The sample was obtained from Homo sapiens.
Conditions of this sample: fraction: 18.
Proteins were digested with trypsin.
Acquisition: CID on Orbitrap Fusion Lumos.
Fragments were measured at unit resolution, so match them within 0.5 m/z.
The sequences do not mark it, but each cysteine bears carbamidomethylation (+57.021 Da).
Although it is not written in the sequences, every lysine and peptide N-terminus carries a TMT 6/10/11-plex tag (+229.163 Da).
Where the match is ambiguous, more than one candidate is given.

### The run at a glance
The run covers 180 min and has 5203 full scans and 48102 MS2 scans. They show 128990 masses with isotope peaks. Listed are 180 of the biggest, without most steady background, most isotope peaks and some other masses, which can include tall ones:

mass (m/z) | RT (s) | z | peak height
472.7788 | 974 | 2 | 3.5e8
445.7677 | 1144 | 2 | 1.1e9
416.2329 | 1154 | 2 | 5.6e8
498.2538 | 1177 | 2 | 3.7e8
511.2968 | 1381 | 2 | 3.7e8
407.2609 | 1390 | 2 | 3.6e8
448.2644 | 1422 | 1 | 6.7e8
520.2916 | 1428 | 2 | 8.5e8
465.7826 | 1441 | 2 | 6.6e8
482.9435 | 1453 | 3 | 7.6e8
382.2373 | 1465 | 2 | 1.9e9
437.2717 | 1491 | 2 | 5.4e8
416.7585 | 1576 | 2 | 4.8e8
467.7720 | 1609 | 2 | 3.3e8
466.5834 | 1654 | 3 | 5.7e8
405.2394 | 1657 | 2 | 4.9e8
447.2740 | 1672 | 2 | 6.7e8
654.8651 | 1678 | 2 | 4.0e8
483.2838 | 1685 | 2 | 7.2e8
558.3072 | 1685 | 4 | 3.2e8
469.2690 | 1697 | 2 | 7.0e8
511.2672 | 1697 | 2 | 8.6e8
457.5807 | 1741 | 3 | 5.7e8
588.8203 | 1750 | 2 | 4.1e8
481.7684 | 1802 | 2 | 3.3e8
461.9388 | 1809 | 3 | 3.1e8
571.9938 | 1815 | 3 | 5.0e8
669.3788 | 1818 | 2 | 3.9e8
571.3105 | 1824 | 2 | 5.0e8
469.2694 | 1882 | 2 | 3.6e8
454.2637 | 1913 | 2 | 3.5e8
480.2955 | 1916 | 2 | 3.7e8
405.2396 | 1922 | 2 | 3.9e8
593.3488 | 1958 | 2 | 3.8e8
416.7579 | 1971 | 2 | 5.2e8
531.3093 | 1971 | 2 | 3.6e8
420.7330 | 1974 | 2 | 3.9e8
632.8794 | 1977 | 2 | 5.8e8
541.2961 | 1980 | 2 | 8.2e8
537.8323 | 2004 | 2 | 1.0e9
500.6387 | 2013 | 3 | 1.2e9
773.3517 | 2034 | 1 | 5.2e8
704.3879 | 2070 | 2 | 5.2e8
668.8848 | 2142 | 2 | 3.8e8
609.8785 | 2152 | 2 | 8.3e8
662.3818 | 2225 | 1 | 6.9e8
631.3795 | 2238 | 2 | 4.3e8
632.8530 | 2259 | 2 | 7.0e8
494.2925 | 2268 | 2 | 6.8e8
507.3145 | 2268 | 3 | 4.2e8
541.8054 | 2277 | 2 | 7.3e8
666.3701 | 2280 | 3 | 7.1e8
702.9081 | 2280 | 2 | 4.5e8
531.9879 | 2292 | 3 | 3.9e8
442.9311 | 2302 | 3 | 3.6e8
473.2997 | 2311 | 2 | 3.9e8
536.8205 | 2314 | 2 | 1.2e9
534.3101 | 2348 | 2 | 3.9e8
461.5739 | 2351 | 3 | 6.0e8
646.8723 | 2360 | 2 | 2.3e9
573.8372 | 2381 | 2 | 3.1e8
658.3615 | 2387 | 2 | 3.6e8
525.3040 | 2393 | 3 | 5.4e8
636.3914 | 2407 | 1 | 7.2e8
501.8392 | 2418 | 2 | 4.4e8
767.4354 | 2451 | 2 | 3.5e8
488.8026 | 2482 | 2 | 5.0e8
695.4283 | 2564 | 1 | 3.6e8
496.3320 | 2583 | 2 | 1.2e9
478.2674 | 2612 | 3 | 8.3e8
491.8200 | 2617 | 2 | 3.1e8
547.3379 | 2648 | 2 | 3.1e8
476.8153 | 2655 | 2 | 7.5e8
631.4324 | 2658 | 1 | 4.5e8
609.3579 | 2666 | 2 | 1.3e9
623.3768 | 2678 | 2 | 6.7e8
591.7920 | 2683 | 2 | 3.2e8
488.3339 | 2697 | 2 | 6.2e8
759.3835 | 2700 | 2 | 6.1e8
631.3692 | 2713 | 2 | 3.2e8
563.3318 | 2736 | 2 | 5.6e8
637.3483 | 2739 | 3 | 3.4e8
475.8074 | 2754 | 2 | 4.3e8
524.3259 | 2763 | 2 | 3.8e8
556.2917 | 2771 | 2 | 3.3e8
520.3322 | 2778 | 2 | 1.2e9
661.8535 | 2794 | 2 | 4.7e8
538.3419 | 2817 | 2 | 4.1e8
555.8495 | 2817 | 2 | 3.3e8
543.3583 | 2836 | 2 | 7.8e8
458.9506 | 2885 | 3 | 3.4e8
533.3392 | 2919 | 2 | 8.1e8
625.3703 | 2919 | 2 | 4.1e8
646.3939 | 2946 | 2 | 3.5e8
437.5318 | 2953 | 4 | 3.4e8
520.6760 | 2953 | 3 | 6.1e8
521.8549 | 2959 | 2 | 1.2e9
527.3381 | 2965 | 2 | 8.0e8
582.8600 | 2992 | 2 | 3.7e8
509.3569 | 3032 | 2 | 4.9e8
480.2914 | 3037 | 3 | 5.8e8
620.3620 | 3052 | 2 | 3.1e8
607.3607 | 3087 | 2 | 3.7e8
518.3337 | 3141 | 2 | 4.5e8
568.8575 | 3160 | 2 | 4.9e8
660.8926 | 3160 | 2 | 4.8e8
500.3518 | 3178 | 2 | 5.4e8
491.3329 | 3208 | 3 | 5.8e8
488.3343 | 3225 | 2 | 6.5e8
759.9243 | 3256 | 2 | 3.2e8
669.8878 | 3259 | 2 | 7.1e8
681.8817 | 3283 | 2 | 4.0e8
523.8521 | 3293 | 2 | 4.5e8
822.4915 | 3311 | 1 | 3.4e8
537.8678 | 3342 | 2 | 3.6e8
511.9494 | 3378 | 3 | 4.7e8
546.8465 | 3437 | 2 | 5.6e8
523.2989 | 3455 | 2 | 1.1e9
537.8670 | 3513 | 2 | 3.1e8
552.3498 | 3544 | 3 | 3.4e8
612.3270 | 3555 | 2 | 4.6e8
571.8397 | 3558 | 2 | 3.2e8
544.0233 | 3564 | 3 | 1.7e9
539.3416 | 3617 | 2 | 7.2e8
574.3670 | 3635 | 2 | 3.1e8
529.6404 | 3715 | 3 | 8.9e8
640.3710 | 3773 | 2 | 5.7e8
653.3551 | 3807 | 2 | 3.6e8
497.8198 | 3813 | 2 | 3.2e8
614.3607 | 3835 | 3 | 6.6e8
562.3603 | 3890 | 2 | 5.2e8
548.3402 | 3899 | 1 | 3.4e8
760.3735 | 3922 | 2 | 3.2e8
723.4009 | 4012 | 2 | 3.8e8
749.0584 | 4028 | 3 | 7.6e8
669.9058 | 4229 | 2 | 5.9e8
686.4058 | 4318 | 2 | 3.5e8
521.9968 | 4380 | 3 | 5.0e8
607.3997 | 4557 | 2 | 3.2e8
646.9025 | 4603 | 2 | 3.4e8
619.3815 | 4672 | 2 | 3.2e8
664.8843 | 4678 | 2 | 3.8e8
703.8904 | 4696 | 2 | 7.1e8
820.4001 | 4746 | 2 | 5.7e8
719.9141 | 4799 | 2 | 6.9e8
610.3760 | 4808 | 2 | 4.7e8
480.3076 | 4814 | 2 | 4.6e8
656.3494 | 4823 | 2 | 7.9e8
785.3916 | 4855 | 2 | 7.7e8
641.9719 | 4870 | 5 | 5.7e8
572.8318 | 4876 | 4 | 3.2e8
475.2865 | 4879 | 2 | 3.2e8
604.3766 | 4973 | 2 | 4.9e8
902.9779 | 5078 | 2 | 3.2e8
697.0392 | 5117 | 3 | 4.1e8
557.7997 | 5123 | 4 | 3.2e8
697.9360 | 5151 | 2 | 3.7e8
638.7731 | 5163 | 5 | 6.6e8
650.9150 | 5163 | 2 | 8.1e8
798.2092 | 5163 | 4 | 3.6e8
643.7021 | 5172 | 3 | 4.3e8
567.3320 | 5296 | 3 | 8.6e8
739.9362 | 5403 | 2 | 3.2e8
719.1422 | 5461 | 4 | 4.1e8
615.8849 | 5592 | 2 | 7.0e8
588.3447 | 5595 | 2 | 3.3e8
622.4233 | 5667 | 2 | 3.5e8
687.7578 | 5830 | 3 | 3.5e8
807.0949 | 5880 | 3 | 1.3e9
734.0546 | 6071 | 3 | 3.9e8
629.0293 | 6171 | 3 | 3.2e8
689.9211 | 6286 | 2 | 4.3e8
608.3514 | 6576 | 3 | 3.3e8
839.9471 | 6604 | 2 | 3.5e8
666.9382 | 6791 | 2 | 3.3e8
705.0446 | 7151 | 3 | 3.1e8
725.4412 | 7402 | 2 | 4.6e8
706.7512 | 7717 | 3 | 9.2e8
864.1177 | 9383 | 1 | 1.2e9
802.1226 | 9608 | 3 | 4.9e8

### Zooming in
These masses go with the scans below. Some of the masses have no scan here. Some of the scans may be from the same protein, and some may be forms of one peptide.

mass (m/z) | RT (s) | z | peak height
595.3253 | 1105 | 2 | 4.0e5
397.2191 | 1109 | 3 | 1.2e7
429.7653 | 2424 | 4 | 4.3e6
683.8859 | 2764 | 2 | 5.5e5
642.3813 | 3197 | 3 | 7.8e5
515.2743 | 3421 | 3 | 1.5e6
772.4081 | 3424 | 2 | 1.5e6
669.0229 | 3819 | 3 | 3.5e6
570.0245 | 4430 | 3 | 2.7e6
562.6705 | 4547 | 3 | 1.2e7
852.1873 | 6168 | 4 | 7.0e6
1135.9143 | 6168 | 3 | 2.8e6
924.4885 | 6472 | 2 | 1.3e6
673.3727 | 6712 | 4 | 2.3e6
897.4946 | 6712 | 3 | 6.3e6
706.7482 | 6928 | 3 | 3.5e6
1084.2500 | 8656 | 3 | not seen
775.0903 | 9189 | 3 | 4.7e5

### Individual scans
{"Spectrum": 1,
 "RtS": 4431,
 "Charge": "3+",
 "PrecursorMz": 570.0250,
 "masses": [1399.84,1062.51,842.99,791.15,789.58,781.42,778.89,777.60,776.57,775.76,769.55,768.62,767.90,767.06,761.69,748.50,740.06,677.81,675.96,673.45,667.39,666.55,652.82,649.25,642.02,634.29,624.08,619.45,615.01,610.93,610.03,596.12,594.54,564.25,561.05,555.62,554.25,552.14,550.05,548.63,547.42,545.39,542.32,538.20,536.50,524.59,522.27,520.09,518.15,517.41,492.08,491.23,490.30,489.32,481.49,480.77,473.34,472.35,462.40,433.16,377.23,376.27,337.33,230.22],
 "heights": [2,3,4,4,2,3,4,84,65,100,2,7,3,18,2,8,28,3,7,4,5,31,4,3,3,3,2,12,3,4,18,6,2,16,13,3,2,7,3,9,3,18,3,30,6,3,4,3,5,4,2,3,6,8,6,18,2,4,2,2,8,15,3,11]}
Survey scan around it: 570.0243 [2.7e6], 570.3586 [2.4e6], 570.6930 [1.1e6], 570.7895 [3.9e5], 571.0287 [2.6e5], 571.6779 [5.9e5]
Identified fragments: 376.27 is y1, 489.32 is y2, 480.77 is y4^2, 545.39 is y5^2, 610.03 is y6^2, 666.55 is y7^2, 619.45 is b3, 748.50 is b4, 462.40 is a2, 564.25 is p-18^3
Likeliest peptide: FLEENKIK, firm, 99%
From: Arfaptin-2 (ARFIP2, P53365)

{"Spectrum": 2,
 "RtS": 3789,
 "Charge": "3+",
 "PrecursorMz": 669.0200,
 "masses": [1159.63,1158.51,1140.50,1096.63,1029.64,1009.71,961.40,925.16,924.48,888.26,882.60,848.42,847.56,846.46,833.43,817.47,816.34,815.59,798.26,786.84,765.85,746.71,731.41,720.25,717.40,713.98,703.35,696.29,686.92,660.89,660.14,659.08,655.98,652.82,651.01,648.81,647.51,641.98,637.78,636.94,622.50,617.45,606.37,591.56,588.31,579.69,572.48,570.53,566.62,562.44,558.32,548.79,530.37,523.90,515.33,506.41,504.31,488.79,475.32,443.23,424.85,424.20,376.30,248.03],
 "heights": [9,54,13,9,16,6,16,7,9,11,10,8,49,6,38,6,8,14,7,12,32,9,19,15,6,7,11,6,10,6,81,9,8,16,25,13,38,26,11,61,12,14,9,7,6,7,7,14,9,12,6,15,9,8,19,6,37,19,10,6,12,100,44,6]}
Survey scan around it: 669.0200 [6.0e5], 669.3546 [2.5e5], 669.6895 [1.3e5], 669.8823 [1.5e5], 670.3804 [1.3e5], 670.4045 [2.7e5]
Identified fragments: 376.30 is y1, 475.32 is y2, 622.50 is y3, 847.56 is y5, 424.20 is y5^2, 488.79 is y6^2, 562.44 is y7^2, 648.81 is y9^2, 720.25 is y11^2, 882.60 is b8, 1029.64 is b9, 515.33 is b9^2, 1158.51 is b10, 579.69 is b10^2, 765.85 is b13^2, 815.59 is b14^2, 506.41 is b9-18^2, 848.42 is y5 iso1, 1159.63 is b10 iso1
Likeliest peptide: APPASGDGFEPQM[Oxidation]VK, firm, 99%
From: Trafficking protein particle complex subunit 12 (TRAPPC12, Q8WVT3)

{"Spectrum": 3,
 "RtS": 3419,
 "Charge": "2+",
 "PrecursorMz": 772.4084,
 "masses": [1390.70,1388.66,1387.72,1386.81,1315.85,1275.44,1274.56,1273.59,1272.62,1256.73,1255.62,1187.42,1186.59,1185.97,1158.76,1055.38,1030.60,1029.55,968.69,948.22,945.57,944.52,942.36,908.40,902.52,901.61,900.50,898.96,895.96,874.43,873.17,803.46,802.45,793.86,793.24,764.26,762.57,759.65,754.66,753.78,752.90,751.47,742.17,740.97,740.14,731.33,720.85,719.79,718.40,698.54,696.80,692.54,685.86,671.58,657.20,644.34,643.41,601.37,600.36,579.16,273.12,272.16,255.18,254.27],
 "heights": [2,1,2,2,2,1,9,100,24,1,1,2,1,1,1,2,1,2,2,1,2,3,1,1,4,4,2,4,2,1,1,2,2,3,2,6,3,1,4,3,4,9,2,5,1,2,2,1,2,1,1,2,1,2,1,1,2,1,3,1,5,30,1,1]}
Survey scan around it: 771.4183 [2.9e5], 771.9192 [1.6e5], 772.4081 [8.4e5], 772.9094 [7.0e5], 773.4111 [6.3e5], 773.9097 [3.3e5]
Identified fragments: 272.16 is y2, 944.52 is y8, 600.36 is b3, 671.58 is b4, 901.61 is b6, 1272.62 is b9, 945.57 is y8 iso1
Likeliest peptide: QLEAMVQQDPR, firm, 99%
From: Trafficking protein particle complex subunit 12 (TRAPPC12, Q8WVT3)

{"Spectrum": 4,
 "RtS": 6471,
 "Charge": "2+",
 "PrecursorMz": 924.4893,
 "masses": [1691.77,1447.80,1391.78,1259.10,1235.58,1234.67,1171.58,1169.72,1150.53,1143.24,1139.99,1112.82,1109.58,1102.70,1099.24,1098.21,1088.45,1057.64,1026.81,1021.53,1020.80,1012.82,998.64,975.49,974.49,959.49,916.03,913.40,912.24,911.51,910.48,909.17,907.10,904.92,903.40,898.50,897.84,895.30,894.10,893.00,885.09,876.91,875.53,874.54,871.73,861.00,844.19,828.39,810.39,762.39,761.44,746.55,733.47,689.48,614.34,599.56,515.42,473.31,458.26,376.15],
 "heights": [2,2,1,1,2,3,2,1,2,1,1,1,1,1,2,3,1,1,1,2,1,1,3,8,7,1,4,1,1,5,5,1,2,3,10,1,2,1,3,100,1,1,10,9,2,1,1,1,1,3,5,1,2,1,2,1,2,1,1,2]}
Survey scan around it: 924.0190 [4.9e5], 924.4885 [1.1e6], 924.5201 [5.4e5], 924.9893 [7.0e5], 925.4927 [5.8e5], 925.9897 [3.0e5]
Identified fragments: 974.49 is y9, 1234.67 is y11, 761.44 is b5, 874.54 is b6, 733.47 is a5, 762.39 is b5 iso1, 1235.58 is y11 iso1
Likeliest peptide: DLGVFIPAPM[Oxidation]AQGMR, fair, 70%; alternatively DLGVFIPAPMAQGM[Oxidation]R, speculative, 20%
Same sequence; the site is what is uncertain.
From: Eukaryotic translation initiation factor 4 gamma 2 (EIF4G2, P78344)

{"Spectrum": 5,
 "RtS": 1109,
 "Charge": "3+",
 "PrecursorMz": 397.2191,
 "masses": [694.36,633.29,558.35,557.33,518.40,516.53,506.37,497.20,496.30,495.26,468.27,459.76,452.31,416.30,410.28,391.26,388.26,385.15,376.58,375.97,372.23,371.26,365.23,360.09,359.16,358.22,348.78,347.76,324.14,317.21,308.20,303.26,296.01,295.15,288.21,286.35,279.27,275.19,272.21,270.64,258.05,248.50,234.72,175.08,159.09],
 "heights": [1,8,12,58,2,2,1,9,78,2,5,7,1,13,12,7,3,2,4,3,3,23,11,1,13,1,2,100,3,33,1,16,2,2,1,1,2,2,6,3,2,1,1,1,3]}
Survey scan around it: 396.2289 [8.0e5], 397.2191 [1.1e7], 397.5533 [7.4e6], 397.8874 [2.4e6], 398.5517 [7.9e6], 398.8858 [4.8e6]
Identified fragments: 272.21 is y2, 371.26 is y3, 557.33 is y4, 694.36 is y5, 347.76 is y5^2, 416.30 is y6^2, 359.16 is b1, 496.30 is b2, 633.29 is b3, 317.21 is b3^2, 410.28 is b4^2, 459.76 is b5^2, 468.27 is a2, 391.26 is p-18^3, 159.09 is Imm-W, 360.09 is b1 iso1, 372.23 is y3 iso1, 497.20 is b2 iso1, 558.35 is y4 iso1
Likeliest peptide: EHHWVPR, firm, 99%
From: Eukaryotic translation initiation factor 4 gamma 2 (EIF4G2, P78344)

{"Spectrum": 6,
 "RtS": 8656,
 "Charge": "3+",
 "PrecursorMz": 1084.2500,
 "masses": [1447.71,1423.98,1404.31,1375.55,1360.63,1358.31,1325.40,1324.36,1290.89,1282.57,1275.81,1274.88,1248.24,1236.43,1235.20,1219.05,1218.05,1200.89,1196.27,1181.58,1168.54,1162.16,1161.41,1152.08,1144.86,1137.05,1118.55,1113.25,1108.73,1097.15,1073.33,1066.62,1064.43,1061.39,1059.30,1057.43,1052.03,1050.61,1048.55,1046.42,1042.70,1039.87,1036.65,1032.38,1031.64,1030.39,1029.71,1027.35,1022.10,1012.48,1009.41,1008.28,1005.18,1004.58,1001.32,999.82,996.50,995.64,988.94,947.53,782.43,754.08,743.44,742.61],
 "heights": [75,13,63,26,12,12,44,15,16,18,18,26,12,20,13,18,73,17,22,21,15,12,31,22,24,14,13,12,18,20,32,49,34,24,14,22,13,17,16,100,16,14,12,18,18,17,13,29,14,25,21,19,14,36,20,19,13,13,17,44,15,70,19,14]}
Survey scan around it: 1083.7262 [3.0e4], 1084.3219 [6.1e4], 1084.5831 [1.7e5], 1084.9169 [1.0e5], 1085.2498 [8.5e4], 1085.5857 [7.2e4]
Identified fragments: nothing assigned
Likeliest peptide: unidentified

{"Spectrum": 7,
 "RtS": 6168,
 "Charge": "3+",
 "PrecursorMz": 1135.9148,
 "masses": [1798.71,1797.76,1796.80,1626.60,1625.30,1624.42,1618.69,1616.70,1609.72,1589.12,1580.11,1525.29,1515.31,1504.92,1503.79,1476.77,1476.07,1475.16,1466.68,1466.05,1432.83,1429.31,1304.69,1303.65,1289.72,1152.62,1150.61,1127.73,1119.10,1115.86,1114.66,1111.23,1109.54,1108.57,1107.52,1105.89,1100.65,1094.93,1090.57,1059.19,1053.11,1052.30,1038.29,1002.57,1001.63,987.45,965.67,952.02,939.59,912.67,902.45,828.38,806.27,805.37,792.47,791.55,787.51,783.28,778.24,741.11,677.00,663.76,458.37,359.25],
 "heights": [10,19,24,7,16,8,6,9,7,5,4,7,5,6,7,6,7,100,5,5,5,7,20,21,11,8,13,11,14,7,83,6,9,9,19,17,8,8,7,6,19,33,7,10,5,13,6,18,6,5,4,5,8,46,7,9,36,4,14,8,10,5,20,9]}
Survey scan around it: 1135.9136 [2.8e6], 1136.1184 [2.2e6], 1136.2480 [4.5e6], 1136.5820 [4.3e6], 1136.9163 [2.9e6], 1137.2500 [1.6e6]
Identified fragments: 1107.52 is y9, 1303.65 is y11, 1432.83 is y12, 1503.79 is y13, 1796.80 is y16, 1289.72 is y23^2, 1475.16 is y27^2, 359.25 is b1, 458.37 is b2, 828.38 is b6, 677.00 is b11^2, 741.11 is b12^2, 1609.72 is b13, 805.37 is b13^2, 902.45 is b15^2, 952.02 is b16^2, 987.45 is b17^2, 1052.30 is b18^2, 1100.65 is b19^2, 1616.70 is b28^2, 1090.57 is y9-17, 1515.31 is y28-18^2, 1304.69 is y11 iso1, 1504.92 is y13 iso1, 1797.76 is y16 iso1
Likeliest peptide: EVPGSEAARPEQEPPVAEPVPVCTIFSQR, good, 90%
From: Trafficking protein particle complex subunit 12 (TRAPPC12, Q8WVT3)

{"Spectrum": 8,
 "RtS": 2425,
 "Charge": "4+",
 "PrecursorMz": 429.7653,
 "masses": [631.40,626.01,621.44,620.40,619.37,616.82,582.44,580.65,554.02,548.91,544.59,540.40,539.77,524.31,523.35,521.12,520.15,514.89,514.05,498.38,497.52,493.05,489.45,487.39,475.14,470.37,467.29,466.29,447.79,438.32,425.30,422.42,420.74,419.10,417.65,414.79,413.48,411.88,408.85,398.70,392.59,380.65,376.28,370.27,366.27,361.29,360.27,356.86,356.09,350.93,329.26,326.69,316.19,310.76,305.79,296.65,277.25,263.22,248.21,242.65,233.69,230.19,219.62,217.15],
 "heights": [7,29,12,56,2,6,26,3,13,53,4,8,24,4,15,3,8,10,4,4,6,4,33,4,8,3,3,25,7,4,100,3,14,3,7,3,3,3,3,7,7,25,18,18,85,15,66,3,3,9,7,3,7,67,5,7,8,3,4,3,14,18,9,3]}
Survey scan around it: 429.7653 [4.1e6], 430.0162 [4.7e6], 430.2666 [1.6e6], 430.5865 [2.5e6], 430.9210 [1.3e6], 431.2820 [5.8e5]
Identified fragments: 376.28 is y1, 523.35 is y2, 620.40 is y3, 310.76 is y3^2, 489.45 is y4^2, 554.02 is y5^2, 582.44 is y6^2, 626.01 is y7^2, 329.26 is b1, 466.29 is b2, 233.69 is b2^2, 277.25 is b3^2, 370.27 is b5^2, 548.91 is b6^2, 366.27 is b6^3, 438.32 is a2, 425.30 is p-18^4, 467.29 is b2 iso1, 524.31 is y2 iso1, 621.44 is y3 iso1
Likeliest peptide: VHSGEKPFK, firm, 99%
From: Zinc finger protein 64 (ZFP64, Q9NTW7) (or a close relative)

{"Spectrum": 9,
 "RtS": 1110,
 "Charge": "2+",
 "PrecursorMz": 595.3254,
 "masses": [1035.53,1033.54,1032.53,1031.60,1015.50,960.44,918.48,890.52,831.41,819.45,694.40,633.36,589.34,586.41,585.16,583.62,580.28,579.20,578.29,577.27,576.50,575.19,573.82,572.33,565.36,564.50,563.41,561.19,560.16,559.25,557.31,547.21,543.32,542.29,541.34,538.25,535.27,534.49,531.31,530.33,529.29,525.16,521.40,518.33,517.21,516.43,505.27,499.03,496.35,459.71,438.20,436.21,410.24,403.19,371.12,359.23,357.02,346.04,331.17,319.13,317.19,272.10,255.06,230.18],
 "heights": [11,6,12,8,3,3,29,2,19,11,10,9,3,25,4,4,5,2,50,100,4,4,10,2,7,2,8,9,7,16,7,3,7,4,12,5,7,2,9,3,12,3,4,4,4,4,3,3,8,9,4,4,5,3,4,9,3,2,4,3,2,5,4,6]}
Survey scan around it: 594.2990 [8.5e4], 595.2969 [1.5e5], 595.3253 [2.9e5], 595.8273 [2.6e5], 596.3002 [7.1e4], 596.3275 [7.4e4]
The same neutral mass as scan 5, in a different charge state and at about the same time. The peaks in common include that scan's b1, b2, b3, b5^2, y2, y4 and y5.
Identified fragments: 272.10 is y2, 557.31 is y4, 694.40 is y5, 831.41 is y6, 359.23 is b1, 496.35 is b2, 633.36 is b3, 819.45 is b4, 918.48 is b5, 459.71 is b5^2, 1015.50 is b6, 331.17 is a1, 890.52 is a5, 586.41 is p-18^2
Likeliest peptide: EHHWVPR, firm, 99%
From: Eukaryotic translation initiation factor 4 gamma 2 (EIF4G2, P78344)

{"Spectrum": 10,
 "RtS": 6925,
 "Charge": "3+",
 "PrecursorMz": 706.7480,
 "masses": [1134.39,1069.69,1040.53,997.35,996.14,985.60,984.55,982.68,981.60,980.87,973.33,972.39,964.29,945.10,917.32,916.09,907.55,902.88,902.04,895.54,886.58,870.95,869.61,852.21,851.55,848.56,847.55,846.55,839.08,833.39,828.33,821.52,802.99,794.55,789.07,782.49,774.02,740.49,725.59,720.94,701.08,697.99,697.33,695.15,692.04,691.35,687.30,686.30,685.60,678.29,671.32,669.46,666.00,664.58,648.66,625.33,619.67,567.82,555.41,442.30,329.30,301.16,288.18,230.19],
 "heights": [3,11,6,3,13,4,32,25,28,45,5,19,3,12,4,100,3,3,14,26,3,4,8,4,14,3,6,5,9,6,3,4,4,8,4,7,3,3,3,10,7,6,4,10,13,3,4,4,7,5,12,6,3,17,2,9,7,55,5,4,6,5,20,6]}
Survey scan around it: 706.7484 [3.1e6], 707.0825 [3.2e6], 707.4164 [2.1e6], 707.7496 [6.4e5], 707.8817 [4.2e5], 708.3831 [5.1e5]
Identified fragments: 288.18 is y2, 678.29 is y5, 567.82 is y7^2, 625.33 is y8^2, 725.59 is y10^2, 782.49 is y11^2, 839.08 is y12^2, 895.54 is y13^2, 329.30 is b1, 442.30 is b2, 555.41 is b3, 669.46 is b4, 740.49 is b5, 869.61 is b6, 984.55 is b7, 671.32 is b8^2, 720.94 is b9^2, 794.55 is b10^2, 916.09 is b12^2, 972.39 is b13^2, 301.16 is a1, 851.55 is b11^2 or b6-18, 985.60 is b7 iso1
Likeliest peptide: VLLNAEDKVFNEIR, firm, 99%
From: Vacuolar protein sorting-associated protein 33B (VPS33B, Q9H267)

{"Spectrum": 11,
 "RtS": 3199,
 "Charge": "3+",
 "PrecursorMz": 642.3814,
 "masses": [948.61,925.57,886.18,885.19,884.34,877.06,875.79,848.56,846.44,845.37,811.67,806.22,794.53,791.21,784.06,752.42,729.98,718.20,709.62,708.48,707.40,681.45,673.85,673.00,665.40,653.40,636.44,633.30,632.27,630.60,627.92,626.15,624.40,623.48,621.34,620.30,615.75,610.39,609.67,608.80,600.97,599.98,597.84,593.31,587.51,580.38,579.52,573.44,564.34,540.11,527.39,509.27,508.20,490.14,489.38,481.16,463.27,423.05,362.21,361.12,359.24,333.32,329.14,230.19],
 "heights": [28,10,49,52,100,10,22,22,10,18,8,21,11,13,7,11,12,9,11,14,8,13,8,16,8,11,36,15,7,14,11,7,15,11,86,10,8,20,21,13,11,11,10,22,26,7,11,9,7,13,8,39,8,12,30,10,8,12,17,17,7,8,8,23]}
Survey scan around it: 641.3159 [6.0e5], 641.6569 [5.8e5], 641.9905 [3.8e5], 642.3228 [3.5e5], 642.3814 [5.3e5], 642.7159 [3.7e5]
Identified fragments: 564.34 is y3, 665.40 is y4, 333.32 is y4^2, 752.42 is y5, 948.61 is y7, 653.40 is y8^2, 718.20 is y9^2, 620.30 is b3, 489.38 is b4^2, 587.51 is b6^2, 681.45 is b8^2, 359.24 is y1-17, 636.44 is p-18^3
Likeliest peptide: NFEKPVSTTSK, firm, 99%
From: Adhesion G protein-coupled receptor A3 (ADGRA3, Q8IWK6)

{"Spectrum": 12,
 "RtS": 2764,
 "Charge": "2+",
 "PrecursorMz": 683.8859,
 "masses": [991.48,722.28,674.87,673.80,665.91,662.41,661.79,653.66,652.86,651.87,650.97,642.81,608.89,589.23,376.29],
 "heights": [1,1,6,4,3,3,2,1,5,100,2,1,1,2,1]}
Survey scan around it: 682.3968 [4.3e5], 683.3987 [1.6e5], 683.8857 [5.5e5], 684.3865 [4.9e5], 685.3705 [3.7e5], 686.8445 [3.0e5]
Identified fragments: 376.29 is y1, 674.87 is p-18^2
Likeliest peptide: ETEM[Oxidation]ALAK, good, 90%
From: Microtubule-associated protein 4 (MAP4, P27816)

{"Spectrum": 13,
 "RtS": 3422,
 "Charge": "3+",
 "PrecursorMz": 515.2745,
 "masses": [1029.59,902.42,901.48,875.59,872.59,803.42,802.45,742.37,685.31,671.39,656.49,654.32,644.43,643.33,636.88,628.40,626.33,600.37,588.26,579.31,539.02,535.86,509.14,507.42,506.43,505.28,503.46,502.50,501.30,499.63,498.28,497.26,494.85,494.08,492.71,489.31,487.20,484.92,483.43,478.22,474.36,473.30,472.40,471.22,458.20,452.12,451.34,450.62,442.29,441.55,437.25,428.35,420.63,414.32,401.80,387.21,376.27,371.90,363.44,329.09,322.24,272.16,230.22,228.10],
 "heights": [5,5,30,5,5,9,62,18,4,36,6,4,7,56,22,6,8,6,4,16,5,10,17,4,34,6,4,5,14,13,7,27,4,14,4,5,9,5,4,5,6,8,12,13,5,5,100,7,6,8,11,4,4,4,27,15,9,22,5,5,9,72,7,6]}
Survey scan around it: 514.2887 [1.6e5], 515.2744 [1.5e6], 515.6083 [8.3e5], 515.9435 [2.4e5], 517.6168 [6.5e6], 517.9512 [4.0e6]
Same neutral mass as scan 3, in a different charge state and at about the same time. Recurring here: that scan's b3, b4, b6 and y2.
Identified fragments: 272.16 is y2, 387.21 is y3, 643.33 is y5, 322.24 is y5^2, 742.37 is y6, 371.90 is y6^2, 437.25 is y7^2, 471.22 is b2, 600.37 is b3, 671.39 is b4, 802.45 is b5, 401.80 is b5^2, 901.48 is b6, 451.34 is b6^2, 1029.59 is b7, 579.31 is b8^2, 636.88 is b9^2, 685.31 is b10^2, 497.26 is y4-18, 626.33 is y5-17, 654.32 is b4-17, 442.29 is b6-18^2, 506.43 is b7-18^2, 644.43 is y5 iso1, 803.42 is b5 iso1, 902.42 is b6 iso1
Likeliest peptide: QLEAMVQQDPR, firm, 99%
From: Trafficking protein particle complex subunit 12 (TRAPPC12, Q8WVT3)

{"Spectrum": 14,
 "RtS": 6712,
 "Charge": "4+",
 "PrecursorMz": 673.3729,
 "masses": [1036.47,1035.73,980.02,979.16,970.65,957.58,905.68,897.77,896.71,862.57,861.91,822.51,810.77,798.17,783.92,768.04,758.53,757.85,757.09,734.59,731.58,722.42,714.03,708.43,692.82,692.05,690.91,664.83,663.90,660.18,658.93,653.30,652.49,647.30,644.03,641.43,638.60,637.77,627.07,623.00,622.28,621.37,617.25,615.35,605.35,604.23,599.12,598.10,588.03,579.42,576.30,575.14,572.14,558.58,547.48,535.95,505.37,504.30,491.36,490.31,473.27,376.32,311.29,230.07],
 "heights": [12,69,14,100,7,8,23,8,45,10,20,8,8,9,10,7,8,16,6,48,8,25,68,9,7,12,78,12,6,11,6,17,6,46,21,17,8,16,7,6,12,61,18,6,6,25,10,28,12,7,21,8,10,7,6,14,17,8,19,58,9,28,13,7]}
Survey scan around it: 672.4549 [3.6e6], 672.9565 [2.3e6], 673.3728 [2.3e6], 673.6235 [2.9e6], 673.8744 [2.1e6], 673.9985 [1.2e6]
Identified fragments: 376.32 is y1, 490.31 is y2, 621.37 is y3, 311.29 is y3^2, 734.59 is y4, 660.18 is y15^3, 957.58 is b7, 714.03 is b11^2, 798.17 is b13^2, 861.91 is b14^2, 905.68 is b15^2, 979.16 is b16^2, 1035.73 is b17^2, 473.27 is y2-17, 627.07 is b10-18^2, 896.71 is b15-18^2, 491.36 is y2 iso1, 622.28 is y3 iso1
Likeliest peptide: GQLNADEISLRPAQSFLMNK, firm, 99%
From: Eukaryotic translation initiation factor 4 gamma 2 (EIF4G2, P78344)

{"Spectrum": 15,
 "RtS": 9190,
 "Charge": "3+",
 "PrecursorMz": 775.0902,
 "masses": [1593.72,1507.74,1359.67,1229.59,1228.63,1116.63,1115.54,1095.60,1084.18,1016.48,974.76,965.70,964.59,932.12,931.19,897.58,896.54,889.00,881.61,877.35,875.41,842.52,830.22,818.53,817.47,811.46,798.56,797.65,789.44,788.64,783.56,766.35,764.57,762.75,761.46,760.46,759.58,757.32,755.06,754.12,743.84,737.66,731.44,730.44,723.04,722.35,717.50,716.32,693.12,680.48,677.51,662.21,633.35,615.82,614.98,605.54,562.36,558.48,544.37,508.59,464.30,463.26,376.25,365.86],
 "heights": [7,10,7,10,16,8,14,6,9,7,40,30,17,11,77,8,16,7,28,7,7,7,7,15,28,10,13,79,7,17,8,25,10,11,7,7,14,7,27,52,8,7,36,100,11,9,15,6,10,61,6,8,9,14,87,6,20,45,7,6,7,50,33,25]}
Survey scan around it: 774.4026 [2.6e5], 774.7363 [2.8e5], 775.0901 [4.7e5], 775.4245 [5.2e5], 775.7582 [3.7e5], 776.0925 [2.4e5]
Identified fragments: 376.25 is y1, 463.26 is y2, 562.36 is y3, 633.35 is y4, 730.44 is y5, 365.86 is y5^2, 817.47 is y6, 964.59 is y7, 1095.60 is y8, 1016.48 is b6, 1115.54 is b7, 558.48 is b7^2, 1228.63 is b8, 614.98 is b8^2, 1359.67 is b9, 680.48 is b9^2, 754.12 is b10^2, 1593.72 is b11, 797.65 is b11^2, 881.61 is b13^2, 931.19 is b14^2, 974.76 is b15^2, 544.37 is y3-18, 759.58 is y12-18^2, 965.70 is b15-18^2 or y15^2, 464.30 is y2 iso1, 731.44 is y5 iso1, 818.53 is y6 iso1, 1116.63 is b7 iso1, 1229.59 is b8 iso1
Likeliest peptide: YTFFNNVLMFSPAVSK, firm, 99%
From: Dermatan-sulfate epimerase (DSE, Q9UL01)

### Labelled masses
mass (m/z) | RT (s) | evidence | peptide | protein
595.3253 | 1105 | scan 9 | EHHWVPR | EIF4G2
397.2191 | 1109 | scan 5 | EHHWVPR | EIF4G2
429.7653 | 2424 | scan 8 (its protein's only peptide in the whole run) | VHSGEKPFK | ZFP64 (or a close relative) (rests on one peptide)
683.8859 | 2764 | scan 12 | ETEM[Oxidation]ALAK | MAP4
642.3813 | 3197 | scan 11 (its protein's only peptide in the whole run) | NFEKPVSTTSK | ADGRA3 (rests on one peptide)
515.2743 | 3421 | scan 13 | QLEAMVQQDPR | TRAPPC12
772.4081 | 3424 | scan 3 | QLEAMVQQDPR | TRAPPC12
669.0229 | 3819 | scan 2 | APPASGDGFEPQM[Oxidation]VK | TRAPPC12
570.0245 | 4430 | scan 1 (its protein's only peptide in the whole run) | FLEENKIK | ARFIP2 (rests on one peptide)
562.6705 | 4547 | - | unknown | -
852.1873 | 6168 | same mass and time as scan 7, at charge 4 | EVPGSEAARPEQEPPVAEPVPVCTIFSQR | TRAPPC12
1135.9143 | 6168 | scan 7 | EVPGSEAARPEQEPPVAEPVPVCTIFSQR | TRAPPC12
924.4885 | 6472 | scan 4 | DLGVFIPAPM[Oxidation]AQGMR (site uncertain) | EIF4G2
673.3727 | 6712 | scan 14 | GQLNADEISLRPAQSFLMNK | EIF4G2
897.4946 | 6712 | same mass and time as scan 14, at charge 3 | GQLNADEISLRPAQSFLMNK | EIF4G2
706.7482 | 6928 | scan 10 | VLLNAEDKVFNEIR | VPS33B
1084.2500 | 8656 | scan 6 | unknown | -
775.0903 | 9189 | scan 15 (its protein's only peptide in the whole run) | YTFFNNVLMFSPAVSK | DSE (rests on one peptide)

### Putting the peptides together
- Scans 2, 3, 7 and 13: 3 peptides of Trafficking protein particle complex subunit 12 (TRAPPC12, Q8WVT3). These scans cover residues 138-181 and 676-686 of its 735 residues.
- Scans 4, 5, 9 and 14: 3 peptides of Eukaryotic translation initiation factor 4 gamma 2 (EIF4G2, P78344). These scans cover residues 306-312, 333-347 and 465-484 of its 907 residues.